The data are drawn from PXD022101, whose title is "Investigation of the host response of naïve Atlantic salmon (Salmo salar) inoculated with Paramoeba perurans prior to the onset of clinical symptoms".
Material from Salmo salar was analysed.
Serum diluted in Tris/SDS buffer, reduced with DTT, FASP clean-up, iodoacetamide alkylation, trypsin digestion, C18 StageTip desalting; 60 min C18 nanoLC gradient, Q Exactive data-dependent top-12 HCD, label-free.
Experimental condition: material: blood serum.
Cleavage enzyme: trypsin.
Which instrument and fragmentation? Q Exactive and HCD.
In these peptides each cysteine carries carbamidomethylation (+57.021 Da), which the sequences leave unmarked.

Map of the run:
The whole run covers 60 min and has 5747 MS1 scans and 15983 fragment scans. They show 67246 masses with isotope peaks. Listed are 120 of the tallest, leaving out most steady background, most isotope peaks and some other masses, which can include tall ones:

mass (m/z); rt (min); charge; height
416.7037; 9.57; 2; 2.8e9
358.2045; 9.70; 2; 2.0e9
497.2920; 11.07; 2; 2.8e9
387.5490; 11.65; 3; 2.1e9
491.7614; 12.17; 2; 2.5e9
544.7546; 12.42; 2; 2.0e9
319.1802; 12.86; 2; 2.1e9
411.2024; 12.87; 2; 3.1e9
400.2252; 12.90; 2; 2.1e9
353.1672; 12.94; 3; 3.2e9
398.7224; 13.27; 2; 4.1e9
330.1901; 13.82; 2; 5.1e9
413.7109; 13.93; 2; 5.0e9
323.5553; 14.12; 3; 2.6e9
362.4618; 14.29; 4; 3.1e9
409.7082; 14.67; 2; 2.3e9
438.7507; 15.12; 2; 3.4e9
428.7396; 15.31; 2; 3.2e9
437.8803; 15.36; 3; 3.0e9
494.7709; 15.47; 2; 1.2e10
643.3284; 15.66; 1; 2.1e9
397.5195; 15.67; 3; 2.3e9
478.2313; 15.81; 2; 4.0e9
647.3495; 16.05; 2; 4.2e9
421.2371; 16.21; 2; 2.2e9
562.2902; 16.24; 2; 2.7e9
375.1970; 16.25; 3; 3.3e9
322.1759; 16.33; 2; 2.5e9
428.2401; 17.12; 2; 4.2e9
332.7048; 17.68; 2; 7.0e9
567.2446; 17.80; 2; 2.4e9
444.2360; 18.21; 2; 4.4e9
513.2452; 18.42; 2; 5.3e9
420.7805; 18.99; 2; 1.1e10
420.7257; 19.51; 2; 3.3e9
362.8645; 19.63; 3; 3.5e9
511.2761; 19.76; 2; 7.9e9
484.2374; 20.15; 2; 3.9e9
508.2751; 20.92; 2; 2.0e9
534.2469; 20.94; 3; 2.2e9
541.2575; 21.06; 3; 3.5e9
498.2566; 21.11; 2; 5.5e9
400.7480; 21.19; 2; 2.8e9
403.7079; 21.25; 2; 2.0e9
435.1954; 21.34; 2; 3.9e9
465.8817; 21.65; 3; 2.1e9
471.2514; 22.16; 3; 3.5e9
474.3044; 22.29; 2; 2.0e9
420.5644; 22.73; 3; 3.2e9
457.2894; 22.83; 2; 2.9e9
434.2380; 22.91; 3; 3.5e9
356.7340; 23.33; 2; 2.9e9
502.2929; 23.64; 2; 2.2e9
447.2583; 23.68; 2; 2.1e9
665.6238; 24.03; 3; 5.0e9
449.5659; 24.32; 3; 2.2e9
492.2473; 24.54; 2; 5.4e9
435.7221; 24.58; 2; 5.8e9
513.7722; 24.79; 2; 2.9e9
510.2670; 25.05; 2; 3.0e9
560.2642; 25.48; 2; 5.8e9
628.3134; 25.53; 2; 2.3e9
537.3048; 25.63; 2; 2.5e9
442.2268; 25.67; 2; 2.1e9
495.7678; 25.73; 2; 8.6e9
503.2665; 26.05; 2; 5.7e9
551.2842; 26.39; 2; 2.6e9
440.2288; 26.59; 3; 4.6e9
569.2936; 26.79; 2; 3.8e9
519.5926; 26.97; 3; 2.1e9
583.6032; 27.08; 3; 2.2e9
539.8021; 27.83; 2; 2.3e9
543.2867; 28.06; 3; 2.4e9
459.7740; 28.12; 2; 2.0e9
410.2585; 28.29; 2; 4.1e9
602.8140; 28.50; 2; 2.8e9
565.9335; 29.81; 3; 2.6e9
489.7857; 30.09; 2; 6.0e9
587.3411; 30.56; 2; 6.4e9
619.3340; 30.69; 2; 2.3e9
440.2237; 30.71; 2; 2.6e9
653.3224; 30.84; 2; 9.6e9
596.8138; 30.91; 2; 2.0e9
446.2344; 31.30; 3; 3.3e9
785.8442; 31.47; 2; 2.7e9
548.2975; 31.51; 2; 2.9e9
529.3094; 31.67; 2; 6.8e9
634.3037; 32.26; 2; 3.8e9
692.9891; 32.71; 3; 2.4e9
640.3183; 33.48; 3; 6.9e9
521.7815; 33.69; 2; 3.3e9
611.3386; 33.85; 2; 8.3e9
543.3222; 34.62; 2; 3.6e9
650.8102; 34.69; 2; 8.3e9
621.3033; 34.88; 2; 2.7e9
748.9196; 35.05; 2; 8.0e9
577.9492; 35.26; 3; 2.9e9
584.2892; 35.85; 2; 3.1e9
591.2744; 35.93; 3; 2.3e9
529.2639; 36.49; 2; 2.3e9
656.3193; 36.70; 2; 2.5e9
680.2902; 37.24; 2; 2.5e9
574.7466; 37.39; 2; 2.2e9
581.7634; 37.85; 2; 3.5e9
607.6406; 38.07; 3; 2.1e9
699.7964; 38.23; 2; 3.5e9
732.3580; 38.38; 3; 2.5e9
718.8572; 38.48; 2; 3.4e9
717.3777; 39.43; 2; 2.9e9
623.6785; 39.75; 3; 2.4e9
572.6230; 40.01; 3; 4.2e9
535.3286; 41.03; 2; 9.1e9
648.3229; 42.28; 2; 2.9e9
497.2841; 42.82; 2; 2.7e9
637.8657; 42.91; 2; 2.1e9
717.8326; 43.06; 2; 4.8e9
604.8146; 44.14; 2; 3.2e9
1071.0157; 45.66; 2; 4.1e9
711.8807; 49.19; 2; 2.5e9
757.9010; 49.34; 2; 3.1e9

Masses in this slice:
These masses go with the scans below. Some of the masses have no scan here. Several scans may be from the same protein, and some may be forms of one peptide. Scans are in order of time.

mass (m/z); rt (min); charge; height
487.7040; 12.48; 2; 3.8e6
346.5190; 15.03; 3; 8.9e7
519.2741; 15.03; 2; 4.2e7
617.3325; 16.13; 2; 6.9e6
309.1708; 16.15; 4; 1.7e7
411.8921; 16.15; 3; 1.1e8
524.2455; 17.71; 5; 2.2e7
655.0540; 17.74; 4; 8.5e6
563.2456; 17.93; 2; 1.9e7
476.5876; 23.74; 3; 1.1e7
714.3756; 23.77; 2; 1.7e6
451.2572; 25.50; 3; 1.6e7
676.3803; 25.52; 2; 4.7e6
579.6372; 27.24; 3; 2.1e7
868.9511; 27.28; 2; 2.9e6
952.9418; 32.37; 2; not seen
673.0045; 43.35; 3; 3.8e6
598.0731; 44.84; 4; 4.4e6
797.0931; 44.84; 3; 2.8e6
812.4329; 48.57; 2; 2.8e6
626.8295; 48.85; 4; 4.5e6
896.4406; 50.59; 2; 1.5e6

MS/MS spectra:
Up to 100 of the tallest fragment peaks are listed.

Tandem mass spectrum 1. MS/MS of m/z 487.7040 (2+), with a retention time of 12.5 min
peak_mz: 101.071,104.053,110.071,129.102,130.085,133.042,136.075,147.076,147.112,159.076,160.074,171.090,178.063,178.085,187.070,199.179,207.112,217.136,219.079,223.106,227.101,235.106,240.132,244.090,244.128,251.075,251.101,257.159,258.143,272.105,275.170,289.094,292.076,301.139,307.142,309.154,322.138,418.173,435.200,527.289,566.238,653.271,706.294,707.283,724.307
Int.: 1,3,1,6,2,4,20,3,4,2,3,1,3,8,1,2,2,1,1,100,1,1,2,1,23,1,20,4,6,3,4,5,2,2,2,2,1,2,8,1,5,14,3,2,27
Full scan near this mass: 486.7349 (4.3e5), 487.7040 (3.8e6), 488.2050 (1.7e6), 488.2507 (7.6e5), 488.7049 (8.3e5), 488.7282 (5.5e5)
Candidate: SYASMCQK (0.90)
Marked peaks: a2 at 223.11 | y6 at 724.31 | b2 at 251.10 | imm(Y) at 136.08 | y5 at 653.27 | y3 at 435.20 | y1-H2O at 129.10 | y2-NH3 at 258.14 | y4 at 566.24 | int(CQ) at 289.09 | y2 at 275.17 | y1 at 147.11 | y2-H2O at 257.16 | imm(C(cam)) at 133.04 | imm(M) at 104.05 | y6-H2O at 706.29 | int(AS) at 159.08 | int(MC) at 292.08 | y3-NH3 at 418.17 | y6-NH3 at 707.28 | int(YA-CO) at 207.11 | y1-NH3 at 130.09 | b3 at 322.14 | int(SM) at 219.08 | int(YA) at 235.11 | imm(Q) at 101.07

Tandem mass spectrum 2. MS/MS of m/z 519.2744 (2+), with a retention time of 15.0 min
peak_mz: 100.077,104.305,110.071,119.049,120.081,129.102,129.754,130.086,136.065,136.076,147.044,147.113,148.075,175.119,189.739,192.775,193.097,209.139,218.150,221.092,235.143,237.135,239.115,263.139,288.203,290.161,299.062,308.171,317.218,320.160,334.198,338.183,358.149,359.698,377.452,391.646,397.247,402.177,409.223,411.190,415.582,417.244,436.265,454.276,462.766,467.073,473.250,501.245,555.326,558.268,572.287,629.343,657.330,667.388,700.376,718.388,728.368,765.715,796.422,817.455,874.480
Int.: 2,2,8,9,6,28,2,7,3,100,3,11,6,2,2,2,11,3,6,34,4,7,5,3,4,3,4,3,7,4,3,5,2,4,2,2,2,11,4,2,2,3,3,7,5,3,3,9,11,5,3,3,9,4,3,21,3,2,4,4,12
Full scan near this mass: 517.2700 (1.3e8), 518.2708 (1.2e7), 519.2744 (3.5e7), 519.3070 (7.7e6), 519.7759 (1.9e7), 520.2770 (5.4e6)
Candidate: YGVYTHVAK (0.99)
Marked peaks: imm(Y) at 136.08 | b2 at 221.09 | y1-H2O at 129.10 | y6 at 718.39 | y8 at 874.48 | y1 at 147.11 | a2 at 193.10 | int(YTH) at 402.18 | y5 at 555.33 | int(VYTH) at 501.25 | imm(H) at 110.07 | y4 at 454.28 | int(HV) at 237.14 | y1-NH3 at 130.09 | y3 at 317.22 | y2 at 218.15 | int(TH) at 239.12 | int(THV) at 338.18 | y7 at 817.46 | b3 at 320.16 | int(VY-CO) at 235.14 | y6++ at 359.70 | int(HV-CO) at 209.14 | int(HVA) at 308.17 | y6-H2O at 700.38 | y4-H2O at 436.27 | int(VY) at 263.14

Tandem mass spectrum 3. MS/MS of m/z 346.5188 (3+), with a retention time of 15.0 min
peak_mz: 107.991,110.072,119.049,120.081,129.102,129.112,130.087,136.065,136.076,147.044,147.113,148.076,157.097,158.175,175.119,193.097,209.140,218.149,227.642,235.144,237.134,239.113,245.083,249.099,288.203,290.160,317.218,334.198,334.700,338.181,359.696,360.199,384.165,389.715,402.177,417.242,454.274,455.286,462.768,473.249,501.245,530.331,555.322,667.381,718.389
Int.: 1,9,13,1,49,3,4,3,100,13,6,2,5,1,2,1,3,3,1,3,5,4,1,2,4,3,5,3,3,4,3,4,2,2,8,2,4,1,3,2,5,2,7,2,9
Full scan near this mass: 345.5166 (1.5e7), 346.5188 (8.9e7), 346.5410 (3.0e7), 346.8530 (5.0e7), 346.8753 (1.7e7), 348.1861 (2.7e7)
The same neutral mass as scan 2, at another charge and at about the same time. The peaks in common include that scan's y1, y2, y3, y4, y5, y6 and y6++.
Candidate: YGVYTHVAK (0.99)
Marked peaks: imm(Y) at 136.08 | y1-H2O at 129.10 | imm(H) at 110.07 | y6 at 718.39 | int(YTH) at 402.18 | y5 at 555.32 | y1 at 147.11 | int(GV) at 157.10 | int(VYTH) at 501.25 | y3 at 317.22 | int(HV) at 237.13 | int(THV) at 338.18 | y1-NH3 at 130.09 | y4 at 454.27 | int(TH) at 239.11 | y6++ at 359.70 | y2 at 218.15 | int(HV-CO) at 209.14 | int(YTH-H2O) at 384.17 | y4++ at 227.64 | a2 at 193.10

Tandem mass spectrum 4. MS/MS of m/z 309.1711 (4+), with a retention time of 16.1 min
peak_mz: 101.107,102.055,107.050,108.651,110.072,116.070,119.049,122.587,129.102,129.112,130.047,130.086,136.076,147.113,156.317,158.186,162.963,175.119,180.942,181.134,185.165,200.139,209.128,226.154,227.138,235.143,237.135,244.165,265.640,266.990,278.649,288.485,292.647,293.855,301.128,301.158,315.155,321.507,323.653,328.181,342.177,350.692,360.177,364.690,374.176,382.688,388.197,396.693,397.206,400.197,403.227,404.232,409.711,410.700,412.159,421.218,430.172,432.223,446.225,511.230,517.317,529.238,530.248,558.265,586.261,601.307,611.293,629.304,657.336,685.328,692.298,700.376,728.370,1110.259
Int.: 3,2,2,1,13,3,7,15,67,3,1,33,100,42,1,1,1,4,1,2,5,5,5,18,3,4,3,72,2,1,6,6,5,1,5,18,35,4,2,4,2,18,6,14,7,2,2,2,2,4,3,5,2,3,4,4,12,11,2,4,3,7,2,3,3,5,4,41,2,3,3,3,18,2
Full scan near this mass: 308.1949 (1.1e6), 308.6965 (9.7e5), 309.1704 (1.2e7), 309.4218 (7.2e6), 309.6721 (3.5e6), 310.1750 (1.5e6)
Candidate: AKEYHVYVPK (0.99)
Marked peaks: imm(Y) at 136.08 | y2 at 244.17 | y1-H2O at 129.10 | y1 at 147.11 | b5 at 629.30 | b5++ at 315.16 | y1-NH3 at 130.09 | b6 at 728.37 | y2-H2O at 226.15 | y2++ at 122.59 | b6++ at 364.69 | imm(H) at 110.07 | int(EYH) at 430.17 | int(EYHV) at 529.24 | b2 at 200.14 | a5 at 601.31 | int(YH) at 301.13 | int(EYH-H2O) at 412.16 | b5-H2O at 611.29 | int(YHV) at 400.20 | imm(K) at 101.11 | int(HV) at 237.14 | a6 at 700.38 | int(KEYH) at 558.27 | y2-NH3 at 227.14 | b7++ at 446.23 | imm(E) at 102.06

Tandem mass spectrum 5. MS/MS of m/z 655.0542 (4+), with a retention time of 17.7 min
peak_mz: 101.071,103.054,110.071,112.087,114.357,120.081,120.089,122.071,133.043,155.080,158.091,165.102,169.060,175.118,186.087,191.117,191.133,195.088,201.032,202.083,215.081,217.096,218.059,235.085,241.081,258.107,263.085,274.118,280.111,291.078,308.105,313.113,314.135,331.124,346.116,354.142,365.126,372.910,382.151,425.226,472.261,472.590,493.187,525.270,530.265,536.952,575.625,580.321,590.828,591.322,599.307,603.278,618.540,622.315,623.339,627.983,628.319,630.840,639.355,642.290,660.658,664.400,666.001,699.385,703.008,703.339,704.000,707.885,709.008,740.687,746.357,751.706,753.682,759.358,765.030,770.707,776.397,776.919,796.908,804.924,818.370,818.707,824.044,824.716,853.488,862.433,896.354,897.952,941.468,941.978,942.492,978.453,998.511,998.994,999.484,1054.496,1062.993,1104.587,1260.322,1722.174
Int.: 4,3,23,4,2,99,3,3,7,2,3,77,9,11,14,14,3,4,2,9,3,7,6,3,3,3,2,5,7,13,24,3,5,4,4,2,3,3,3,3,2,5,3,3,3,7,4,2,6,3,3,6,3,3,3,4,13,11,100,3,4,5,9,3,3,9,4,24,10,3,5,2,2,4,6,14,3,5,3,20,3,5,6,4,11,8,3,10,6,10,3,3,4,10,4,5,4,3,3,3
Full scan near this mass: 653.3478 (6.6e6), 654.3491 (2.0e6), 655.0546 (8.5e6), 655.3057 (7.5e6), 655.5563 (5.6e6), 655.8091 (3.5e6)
Candidate: FCGQENSADGHHPGNRPLLSPGNR (0.99)
Marked peaks: y12++ at 639.36 | imm(F) at 120.08 | b2 at 308.11 | y13++ at 707.89 | imm(H) at 110.07 | y15++ at 804.92 | y22+++ at 770.71 | int(GQ) at 186.09 | y1 at 175.12 | y8 at 853.49 | y12-NH3++ at 630.84 | y20+++ at 709.01 | y17++ at 897.95 | y18++ M+1 at 941.98 | y19+++ at 666.00 | int(NS) at 202.08 | y16++ at 862.43 | imm(C(cam)) at 133.04 | y15+++ at 536.95 | a2 at 280.11 | y18++ at 941.47 | int(CG) at 218.06 | y23+++ at 824.04 | y11++ at 590.83 | y20-NH3++ at 1054.50 | int(ENS) at 331.12 | int(CGQ) at 346.12 | y19++ at 998.51 | y18+++ at 627.98 | imm(R-NH3) at 112.09 | int(GH) at 195.09 | imm(Q) at 101.07 | y5 at 530.27 | b4 at 493.19 | int(ENS-H2O) at 313.11 | y4-H2O at 425.23 | b3 at 365.13 | y1-NH3 at 158.09 | int(QE) at 258.11 | y21+++ at 751.71 | y13+++ at 472.26 | int(PG) at 155.08

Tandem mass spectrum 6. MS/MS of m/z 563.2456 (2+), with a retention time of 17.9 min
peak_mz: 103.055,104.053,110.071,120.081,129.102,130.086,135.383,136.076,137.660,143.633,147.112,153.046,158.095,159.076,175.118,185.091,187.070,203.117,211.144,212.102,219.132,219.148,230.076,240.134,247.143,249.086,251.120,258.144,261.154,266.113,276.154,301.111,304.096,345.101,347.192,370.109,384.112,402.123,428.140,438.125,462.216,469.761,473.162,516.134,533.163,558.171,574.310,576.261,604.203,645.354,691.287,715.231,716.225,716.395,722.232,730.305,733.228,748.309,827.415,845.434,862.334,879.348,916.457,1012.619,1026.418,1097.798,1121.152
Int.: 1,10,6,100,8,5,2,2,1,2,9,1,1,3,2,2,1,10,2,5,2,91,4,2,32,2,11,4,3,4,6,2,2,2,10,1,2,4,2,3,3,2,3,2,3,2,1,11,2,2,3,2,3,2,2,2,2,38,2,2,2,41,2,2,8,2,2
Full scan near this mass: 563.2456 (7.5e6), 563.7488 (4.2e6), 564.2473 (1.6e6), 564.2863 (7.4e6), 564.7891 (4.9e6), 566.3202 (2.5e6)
Candidate: VFMGDNDAEK (0.99)
Marked peaks: imm(F) at 120.08 | a2 at 219.15 | y8 at 879.35 | y7 at 748.31 | b2 at 247.14 | y5 at 576.26 | imm(M) at 104.05 | y3 at 347.19 | y1 at 147.11 | y1-H2O at 129.10 | y9 at 1026.42 | y2 at 276.15 | y1-NH3 at 130.09 | y2-H2O at 258.14 | int(GDND) at 402.12 | int(DN) at 230.08 | y6 at 691.29 | int(DA-CO) at 159.08 | y4 at 462.22 | int(NDA) at 301.11 | int(MGD) at 304.10 | int(DND) at 345.10 | y7-H2O at 730.31 | int(DA) at 187.07

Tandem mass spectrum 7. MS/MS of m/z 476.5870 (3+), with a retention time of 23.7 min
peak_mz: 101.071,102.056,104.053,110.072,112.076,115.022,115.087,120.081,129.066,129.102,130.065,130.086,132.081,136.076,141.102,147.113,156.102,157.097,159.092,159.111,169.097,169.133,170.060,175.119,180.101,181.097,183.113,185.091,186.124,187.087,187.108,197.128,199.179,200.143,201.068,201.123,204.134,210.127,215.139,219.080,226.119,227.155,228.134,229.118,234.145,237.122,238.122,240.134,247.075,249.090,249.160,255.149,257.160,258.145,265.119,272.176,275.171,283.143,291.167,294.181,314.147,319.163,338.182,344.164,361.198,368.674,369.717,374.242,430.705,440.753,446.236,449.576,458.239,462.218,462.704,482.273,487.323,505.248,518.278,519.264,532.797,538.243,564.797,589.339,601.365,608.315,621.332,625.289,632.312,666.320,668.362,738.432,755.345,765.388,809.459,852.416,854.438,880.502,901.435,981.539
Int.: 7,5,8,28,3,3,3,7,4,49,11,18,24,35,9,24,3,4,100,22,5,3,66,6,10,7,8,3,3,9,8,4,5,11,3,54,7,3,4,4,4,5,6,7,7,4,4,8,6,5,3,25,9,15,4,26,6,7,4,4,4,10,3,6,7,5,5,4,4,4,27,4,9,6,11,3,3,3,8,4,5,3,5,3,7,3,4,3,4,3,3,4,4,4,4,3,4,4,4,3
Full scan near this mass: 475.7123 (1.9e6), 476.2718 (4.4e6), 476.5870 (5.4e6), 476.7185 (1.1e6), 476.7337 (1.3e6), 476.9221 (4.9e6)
Candidate: WIM(ox)TAAHNLVQK (0.99)
Marked peaks: imm(W) at 159.09 | y1-H2O at 129.10 | imm(H) at 110.07 | a2 at 272.18 | y1 at 147.11 | y1-NH3 at 130.09 | y2-NH3 at 258.15 | b8-NH3++ at 462.70 | y2-H2O at 257.16 | imm(M) at 104.05 | y5 at 601.37 | y6-NH3++ at 361.20 | imm(Q) at 101.07 | y2 at 275.17 | b8-H2O++ at 462.22 | y10++ at 564.80 | y10-CH4SO++ at 532.80 | y6++ at 369.72 | b11-H2O++ at 632.31 | y8 at 880.50 | y3 at 374.24 | y7 at 809.46 | y8++ at 440.75 | y11++ at 621.33 | y6 at 738.43 | y9 at 981.54 | y11-CH4SO++ at 589.34 | y4 at 487.32 | y9-H2O++ at 482.27

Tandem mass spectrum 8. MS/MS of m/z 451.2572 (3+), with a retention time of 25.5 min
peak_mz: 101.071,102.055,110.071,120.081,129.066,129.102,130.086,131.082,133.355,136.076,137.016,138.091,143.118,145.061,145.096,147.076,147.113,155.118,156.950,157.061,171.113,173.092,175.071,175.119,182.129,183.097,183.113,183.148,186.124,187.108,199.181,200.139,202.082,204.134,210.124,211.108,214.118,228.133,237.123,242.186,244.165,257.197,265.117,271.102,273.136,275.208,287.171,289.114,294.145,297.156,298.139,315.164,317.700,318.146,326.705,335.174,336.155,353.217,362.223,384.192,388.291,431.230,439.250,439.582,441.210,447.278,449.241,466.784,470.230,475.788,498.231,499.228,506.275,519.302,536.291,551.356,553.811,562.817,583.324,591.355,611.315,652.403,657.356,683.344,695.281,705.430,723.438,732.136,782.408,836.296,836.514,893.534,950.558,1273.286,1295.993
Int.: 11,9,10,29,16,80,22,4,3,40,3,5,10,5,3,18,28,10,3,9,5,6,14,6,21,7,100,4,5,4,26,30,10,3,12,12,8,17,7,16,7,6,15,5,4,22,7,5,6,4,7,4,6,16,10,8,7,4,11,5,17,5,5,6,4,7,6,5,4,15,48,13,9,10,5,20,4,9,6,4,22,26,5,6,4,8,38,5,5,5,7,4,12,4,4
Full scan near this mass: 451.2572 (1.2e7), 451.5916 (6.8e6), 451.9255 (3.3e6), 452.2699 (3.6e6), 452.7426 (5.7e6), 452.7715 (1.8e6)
Candidate: QVSSGGLATYLKK (0.99)
Marked peaks: y1-H2O at 129.10 | b6-H2O at 498.23 | imm(Y) at 136.08 | y6 at 723.44 | a2 at 200.14 | y1 at 147.11 | y5 at 652.40 | y1-NH3 at 130.09 | y2 at 275.21 | b7-H2O at 611.32 | y4 at 551.36 | int(SS-CO) at 147.08 | y3 at 388.29 | b2 at 228.13 | int(LK) at 242.19 | int(ATY-H2O) at 318.15 | int(TY) at 265.12 | y9++ at 475.79 | int(SS) at 175.07 | y9 at 950.56 | b2-H2O at 210.12 | b2-NH3 at 211.11 | y6++ at 362.22 | a1 at 101.07 | int(SGG) at 202.08 | y10++ at 519.30 | int(GL-CO) at 143.12 | y5++ at 326.71 | int(SS-H2O) at 157.06 | y11++ at 562.82 | y6-H2O at 705.43 | int(ATY) at 336.16 | b3-NH3 at 298.14 | int(TY-CO) at 237.12 | y7 at 836.51 | y8++ at 447.28 | a3 at 287.17 | b8-NH3 at 683.34 | int(AT) at 173.09 | y2-H2O at 257.20 | int(LATY) at 449.24 | y5-H2O++ at 317.70 | int(SSGG) at 289.11 | b4-H2O at 384.19 | int(SG) at 145.06 | int(GL) at 171.11 | y9-H2O++ at 466.78 | y6-H2O++ at 353.22 | int(VS) at 187.11 | b5-H2O at 441.21 | b3-H2O at 297.16 | y8 at 893.53 | y11-H2O++ at 553.81 | b3 at 315.16 | int(AT-CO) at 145.10

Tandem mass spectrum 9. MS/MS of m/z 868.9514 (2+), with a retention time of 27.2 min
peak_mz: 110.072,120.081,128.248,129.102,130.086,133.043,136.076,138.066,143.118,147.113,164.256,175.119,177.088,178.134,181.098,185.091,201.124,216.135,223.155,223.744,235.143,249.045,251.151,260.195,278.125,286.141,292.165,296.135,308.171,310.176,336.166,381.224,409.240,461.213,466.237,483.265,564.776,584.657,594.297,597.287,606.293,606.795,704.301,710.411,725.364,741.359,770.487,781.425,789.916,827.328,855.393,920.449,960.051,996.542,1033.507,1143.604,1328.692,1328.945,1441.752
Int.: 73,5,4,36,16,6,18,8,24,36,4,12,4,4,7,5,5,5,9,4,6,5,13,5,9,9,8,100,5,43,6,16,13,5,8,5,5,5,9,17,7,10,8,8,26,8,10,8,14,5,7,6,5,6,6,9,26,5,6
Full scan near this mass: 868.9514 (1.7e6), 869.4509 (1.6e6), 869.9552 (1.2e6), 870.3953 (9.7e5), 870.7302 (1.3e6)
Candidate: TGHLGQFNTATTVVYK (0.99)
Marked peaks: b3 at 296.14 | imm(H) at 110.07 | y2 at 310.18 | y1 at 147.11 | y1-H2O at 129.10 | y12 at 1328.69 | imm(Y) at 136.08 | y1-NH3 at 130.09 | y14++ at 789.92 | y3 at 409.24 | int(HL) at 251.15 | b12-NH3++ at 606.80 | y10 at 1143.60 | int(HL-CO) at 223.16 | b3-H2O at 278.13 | b6 at 594.30 | b5 at 466.24 | b7 at 741.36 | y6 at 710.41 | y2-H2O at 292.17 | b12-H2O++ at 606.29 | y13 at 1441.75 | y9 at 996.54 | int(GHL) at 308.17 | b11++ at 564.78 | imm(F) at 120.08 | int(TV) at 201.12

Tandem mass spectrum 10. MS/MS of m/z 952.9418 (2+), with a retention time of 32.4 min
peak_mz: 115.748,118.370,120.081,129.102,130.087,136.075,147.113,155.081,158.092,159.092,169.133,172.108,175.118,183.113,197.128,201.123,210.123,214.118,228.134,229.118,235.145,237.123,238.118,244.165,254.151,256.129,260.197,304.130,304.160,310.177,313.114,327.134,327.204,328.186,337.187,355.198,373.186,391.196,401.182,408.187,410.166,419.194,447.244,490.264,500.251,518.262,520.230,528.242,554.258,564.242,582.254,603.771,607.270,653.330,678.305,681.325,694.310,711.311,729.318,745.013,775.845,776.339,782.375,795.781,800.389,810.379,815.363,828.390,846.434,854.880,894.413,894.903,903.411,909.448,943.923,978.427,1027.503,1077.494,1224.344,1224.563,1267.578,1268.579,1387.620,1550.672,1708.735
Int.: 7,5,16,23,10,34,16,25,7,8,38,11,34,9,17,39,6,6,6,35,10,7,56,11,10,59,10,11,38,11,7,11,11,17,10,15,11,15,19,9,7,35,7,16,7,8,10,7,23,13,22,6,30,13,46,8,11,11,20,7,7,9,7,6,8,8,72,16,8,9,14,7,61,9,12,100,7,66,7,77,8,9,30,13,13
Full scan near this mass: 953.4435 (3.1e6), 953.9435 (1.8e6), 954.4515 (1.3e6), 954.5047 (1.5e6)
Candidate: VPGTYYFVYHASSEER (0.99)
Marked peaks: y8 at 978.43 | y10 at 1224.56 | y7 at 815.36 | y9 at 1077.49 | y15++ at 903.41 | int(PGT) at 256.13 | int(PGT-H2O) at 238.12 | y6 at 678.31 | y2 at 304.16 | a2 at 169.13 | int(PGTY) at 419.19 | imm(Y) at 136.08 | y1 at 175.12 | y11 at 1387.62 | y5 at 607.27 | int(PG) at 155.08 | int(PGTYY) at 582.25 | int(PGTYYF) at 729.32 | b2 at 197.13 | b7 at 828.39 | a5 at 490.26 | imm(F) at 120.08 | b4 at 355.20 | y15-H2O++ at 894.41 | y14 at 1708.74 | a6 at 653.33 | y12 at 1550.67 | p-H2O++ at 943.92 | y11++ at 694.31 | a4 at 327.20 | int(YY) at 327.13 | y4 at 520.23 | b3 at 254.15 | b4-H2O at 337.19 | b8-H2O at 909.45 | y14++ at 854.88 | b7-H2O at 810.38 | b5 at 518.26 | b6 at 681.33 | y15-NH3++ at 894.90 | y1-NH3 at 158.09 | y12++ at 775.85 | b5-H2O at 500.25 | y10-H2O++ at 603.77

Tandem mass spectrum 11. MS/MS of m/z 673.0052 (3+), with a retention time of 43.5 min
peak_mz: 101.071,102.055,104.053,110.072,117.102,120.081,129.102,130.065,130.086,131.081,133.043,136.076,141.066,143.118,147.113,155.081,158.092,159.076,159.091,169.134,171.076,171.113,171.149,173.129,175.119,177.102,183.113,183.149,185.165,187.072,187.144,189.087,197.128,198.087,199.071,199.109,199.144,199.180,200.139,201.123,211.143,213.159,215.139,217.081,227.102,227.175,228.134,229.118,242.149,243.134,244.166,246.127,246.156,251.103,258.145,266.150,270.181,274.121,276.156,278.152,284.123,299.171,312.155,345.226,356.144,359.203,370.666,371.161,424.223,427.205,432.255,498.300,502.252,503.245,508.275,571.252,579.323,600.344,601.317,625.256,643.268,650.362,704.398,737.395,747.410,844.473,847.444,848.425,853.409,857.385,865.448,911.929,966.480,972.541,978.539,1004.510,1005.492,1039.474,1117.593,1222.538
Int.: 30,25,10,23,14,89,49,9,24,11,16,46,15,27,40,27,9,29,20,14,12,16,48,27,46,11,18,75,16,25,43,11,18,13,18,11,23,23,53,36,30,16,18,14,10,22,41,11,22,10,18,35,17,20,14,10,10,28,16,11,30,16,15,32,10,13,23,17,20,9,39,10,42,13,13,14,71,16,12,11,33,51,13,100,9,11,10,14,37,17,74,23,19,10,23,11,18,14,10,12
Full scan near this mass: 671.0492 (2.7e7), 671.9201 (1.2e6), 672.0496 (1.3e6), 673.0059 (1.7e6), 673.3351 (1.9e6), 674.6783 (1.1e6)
Candidate: GEPGESGSAGPLLQSAFSVAR (0.99)
Marked peaks: y7 at 737.40 | imm(F) at 120.08 | y8 at 865.45 | y5 at 579.32 | y6 at 650.36 | y1 at 175.12 | y4 at 432.26 | y3 at 345.23 | imm(Q) at 101.07 | b3 at 284.12 | a2 at 159.08 | imm(E) at 102.06 | b2 at 187.07 | y9 at 978.54 | y8-H2O++ at 424.22 | y2 at 246.16 | int(SVA) at 258.15 | b12 at 1039.47 | y8-NH3 at 848.43 | y8-H2O at 847.44 | y1-NH3 at 158.09

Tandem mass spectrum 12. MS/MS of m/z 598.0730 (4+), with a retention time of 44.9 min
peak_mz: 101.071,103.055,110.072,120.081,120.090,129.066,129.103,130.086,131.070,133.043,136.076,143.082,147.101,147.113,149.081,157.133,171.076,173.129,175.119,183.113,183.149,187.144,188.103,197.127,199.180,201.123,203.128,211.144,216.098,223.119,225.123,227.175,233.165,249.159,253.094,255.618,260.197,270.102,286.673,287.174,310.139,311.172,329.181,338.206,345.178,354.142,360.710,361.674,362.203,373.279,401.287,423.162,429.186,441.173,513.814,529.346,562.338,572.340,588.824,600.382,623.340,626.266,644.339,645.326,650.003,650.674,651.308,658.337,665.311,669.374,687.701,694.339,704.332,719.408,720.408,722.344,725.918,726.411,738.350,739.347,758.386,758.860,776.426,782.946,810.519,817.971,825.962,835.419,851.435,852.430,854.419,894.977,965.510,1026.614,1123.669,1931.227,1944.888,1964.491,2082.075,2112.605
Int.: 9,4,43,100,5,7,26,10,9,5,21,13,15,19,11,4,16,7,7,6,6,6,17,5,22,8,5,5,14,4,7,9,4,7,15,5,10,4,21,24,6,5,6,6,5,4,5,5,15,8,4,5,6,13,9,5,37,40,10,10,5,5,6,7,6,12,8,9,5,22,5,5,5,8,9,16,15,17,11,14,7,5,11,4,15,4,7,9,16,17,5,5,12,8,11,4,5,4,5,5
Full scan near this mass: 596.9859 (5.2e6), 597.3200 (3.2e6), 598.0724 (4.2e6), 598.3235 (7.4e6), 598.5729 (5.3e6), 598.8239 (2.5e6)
Candidate: NTLICHVSGFHPPDISIQLLK (0.99)
Marked peaks: imm(F) at 120.08 | imm(H) at 110.07 | y10++ at 562.34 | y1-H2O at 129.10 | y1 at 147.11 | a2 at 188.10 | b13-NH3++ at 722.34 | b2 at 216.10 | b6 at 739.35 | y17-H2O++ at 965.51 | y10 at 1123.67 | y14++ at 776.43 | y1-NH3 at 130.09 | y2 at 260.20 | imm(Q) at 101.07 | y9++ at 513.81 | y9 at 1026.61 | y3 at 373.28 | y15++ at 825.96 | y3++ at 187.14 | int(SGFH) at 429.19 | y17+++ at 650.00 | b3 at 329.18 | int(PPD) at 310.14 | imm(C(cam)) at 133.04 | b6-NH3++ at 361.67 | b3-H2O at 311.17 | int(PPDISI) at 623.34 | y18+++ at 687.70

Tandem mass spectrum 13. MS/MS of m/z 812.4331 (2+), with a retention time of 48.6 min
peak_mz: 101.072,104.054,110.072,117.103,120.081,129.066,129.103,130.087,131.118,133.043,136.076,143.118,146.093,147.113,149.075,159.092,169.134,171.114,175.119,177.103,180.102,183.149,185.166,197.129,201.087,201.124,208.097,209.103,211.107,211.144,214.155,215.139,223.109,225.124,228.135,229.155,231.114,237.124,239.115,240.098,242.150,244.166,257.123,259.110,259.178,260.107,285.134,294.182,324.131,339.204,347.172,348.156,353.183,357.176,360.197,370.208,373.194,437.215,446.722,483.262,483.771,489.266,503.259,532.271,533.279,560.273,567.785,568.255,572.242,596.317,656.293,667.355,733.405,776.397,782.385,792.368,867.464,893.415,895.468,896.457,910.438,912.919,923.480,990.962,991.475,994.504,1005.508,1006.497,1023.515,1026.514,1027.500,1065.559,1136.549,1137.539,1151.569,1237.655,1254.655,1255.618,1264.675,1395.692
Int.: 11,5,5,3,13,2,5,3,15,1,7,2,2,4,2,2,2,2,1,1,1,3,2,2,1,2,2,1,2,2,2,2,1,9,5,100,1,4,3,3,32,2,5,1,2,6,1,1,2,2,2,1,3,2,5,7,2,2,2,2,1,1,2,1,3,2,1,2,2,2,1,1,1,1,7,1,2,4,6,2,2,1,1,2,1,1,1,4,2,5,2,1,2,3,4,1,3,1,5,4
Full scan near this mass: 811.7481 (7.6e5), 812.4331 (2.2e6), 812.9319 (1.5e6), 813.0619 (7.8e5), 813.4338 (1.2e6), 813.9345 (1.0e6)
Candidate: LQQPLTFHADIMPL (0.60)
Marked peaks: y2 at 229.16 | b2 at 242.15 | imm(F) at 120.08 | imm(Q) at 101.07 | b2-NH3 at 225.12 | b3 at 370.21 | imm(H) at 110.07 | b11 at 1264.68 | y3 at 360.20 | y9-H2O at 1026.51 | int(QQ) at 257.12 | imm(M) at 104.05 | b12 at 1395.69 | b10 at 1151.57 | y11 at 1254.66 | b3-NH3 at 353.18 | a2 at 214.16 | y2-H2O at 211.14 | int(PLTFH) at 596.32 | int(LT) at 215.14 | int(QPL) at 339.20 | b8++ at 483.26 | int(HAD) at 324.13 | int(LT-H2O) at 197.13 | int(HADI) at 437.22 | int(FH) at 285.13 | int(PLTFHA) at 667.36 | int(HA) at 209.10 | b10-NH3++ at 567.79

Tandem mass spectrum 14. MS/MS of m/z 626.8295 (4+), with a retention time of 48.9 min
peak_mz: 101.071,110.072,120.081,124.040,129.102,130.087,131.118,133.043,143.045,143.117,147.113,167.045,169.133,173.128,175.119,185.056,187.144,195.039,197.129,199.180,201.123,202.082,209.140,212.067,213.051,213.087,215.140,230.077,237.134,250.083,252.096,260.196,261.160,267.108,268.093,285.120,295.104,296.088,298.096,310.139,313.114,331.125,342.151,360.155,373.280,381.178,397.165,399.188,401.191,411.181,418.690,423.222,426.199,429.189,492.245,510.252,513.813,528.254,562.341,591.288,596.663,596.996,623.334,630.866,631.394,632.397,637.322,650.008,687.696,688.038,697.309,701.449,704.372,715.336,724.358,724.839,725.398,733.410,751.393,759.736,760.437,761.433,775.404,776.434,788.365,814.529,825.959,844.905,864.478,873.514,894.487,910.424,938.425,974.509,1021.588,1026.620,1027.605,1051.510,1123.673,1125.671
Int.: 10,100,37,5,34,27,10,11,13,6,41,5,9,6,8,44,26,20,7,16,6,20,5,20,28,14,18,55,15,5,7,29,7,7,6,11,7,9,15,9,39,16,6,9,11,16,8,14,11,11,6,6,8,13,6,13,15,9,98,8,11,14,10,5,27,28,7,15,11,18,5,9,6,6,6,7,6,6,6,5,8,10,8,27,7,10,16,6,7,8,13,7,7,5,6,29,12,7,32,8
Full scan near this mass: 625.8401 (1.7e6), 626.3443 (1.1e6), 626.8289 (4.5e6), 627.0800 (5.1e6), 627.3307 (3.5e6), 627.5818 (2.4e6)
Compared with scan 12, this peptide measures about 115.03 Da heavier. Shared peaks include that scan's y9, y9++, y10, y10++, y14++, y15++, y17+++ and y18+++. Moved by the same mass: that scan's b2 to 331.13 (b3 here).
Candidate: DNTLICHVSGFHPPDISIQLLK (0.99)
Marked peaks: imm(H) at 110.07 | y10++ at 562.34 | b2 at 230.08 | y1 at 147.11 | b3-H2O at 313.11 | imm(F) at 120.08 | y1-H2O at 129.10 | y10 at 1123.67 | y2 at 260.20 | y9 at 1026.62 | b2-NH3 at 213.05 | y14++ at 776.43 | y1-NH3 at 130.09 | y3++ at 187.14 | b2-H2O at 212.07 | a2 at 202.08 | int(TL) at 215.14 | b3 at 331.13 | y15++ at 825.96 | int(CH) at 298.10 | y9++ at 513.81 | int(HV) at 237.13 | y17+++ at 650.01 | y16+++ M+1 at 597.00 | int(PD) at 213.09 | y16++ at 894.49 | int(ICHV) at 510.25 | int(SGFH) at 429.19 | imm(C(cam)) at 133.04 | y3 at 373.28 | int(ICH) at 411.18 | y16+++ at 596.66 | y18+++ at 687.70 | y7 at 814.53 | imm(Q) at 101.07 | int(PPD) at 310.14 | y6 at 701.45 | int(CHV) at 397.17 | b4-H2O at 426.20 | b14++ at 788.37 | int(TL-H2O) at 197.13 | int(IS) at 201.12 | int(PPDI) at 423.22 | y19+++ at 725.40 | b7-H2O++ at 418.69 | int(IS-CO) at 173.13 | y11++ at 630.87 | y17++ at 974.51 | int(HV-CO) at 209.14

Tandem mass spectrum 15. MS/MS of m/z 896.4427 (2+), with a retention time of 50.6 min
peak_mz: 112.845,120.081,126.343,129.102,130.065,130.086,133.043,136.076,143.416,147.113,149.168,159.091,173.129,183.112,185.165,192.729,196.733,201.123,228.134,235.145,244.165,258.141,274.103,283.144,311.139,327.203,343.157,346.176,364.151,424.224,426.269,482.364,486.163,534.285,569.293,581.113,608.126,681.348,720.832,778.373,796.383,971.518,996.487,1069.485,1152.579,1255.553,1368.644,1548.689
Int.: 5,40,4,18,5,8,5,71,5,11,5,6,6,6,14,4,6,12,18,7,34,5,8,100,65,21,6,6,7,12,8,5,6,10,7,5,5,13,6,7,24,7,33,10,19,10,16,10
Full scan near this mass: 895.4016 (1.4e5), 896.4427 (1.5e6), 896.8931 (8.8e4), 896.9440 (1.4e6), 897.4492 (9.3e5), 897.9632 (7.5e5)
Candidate: FYLSEGVTVDFTNTAK (0.99)
Marked peaks: a2 at 283.14 | imm(Y) at 136.08 | b2 at 311.14 | imm(F) at 120.08 | b9 at 996.49 | b7 at 796.38 | y11 at 1152.58 | y1-H2O at 129.10 | y13 at 1368.64 | y6 at 681.35 | y2-NH3 at 201.12 | b3 at 424.22 | y1 at 147.11 | y5 at 534.29 | int(SEG) at 274.10 | y1-NH3 at 130.09 | int(DFT) at 364.15 | b7-H2O at 778.37 | int(GVT) at 258.14

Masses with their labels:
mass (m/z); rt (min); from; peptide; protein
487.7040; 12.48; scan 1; SYASMCQK; c1r
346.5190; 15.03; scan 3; YGVYTHVAK; c1r
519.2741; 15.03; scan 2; YGVYTHVAK; c1r
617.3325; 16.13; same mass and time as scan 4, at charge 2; AKEYHVYVPK; Thyroxine-binding globulin (A0A1S3PJY5)
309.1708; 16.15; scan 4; AKEYHVYVPK; Thyroxine-binding globulin (A0A1S3PJY5)
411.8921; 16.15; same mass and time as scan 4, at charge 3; AKEYHVYVPK; Thyroxine-binding globulin (A0A1S3PJY5)
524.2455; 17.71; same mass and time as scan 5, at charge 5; FCGQENSADGHHPGNRPLLSPGNR; c1r
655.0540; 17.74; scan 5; FCGQENSADGHHPGNRPLLSPGNR; c1r
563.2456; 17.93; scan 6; VFMGDNDAEK; c1r
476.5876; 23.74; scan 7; WIM(ox)TAAHNLVQK; c1r
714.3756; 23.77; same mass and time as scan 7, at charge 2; WIM(ox)TAAHNLVQK; c1r
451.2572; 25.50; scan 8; QVSSGGLATYLKK; c1qc
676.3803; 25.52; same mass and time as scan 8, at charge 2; QVSSGGLATYLKK; c1qc
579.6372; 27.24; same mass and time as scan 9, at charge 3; TGHLGQFNTATTVVYK; Complement C1q-like protein 2 (A0A1S3LRM2)
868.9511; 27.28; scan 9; TGHLGQFNTATTVVYK; Complement C1q-like protein 2 (A0A1S3LRM2)
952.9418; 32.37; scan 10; VPGTYYFVYHASSEER; c1qc
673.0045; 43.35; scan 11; GEPGESGSAGPLLQSAFSVAR; c1qc
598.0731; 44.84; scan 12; NTLICHVSGFHPPDISIQLLK; B2MG
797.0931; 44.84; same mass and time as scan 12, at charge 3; NTLICHVSGFHPPDISIQLLK; B2MG
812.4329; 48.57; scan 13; LQQPLTFHADIMPL (uncertain); c1r, if the peptide is right
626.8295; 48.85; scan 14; DNTLICHVSGFHPPDISIQLLK; a variant or close relative of B2MG
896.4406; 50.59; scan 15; FYLSEGVTVDFTNTAK; Thyroxine-binding globulin (A0A1S3PJY5)

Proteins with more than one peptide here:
- Scans 1, 2, 3, 5, 6 and 7: 5 peptides of complement subcomponent C1r (c1r, A0ABM3DC40). These scans cover residues 91-114, 353-360, 490-501, 512-521 and 686-694 of its 707 residues. Scan 13 may belong here too.
- Scans 4 and 15: 2 peptides of Thyroxine-binding globulin (LOC106585699, A0A1S3PJY5). These scans cover residues 241-256 and 384-393 of its 499 residues.
- Scans 8, 10 and 11: 3 peptides of Complement C1q subcomponent subunit C (c1qc, A0ABM3CI90). These scans cover residues 101-121, 157-172 and 198-210 of its 242 residues.
- Scans 12 and 14: 2 peptides of Beta-2-microglobulin (B2MG, B9EM81) or of its close relatives.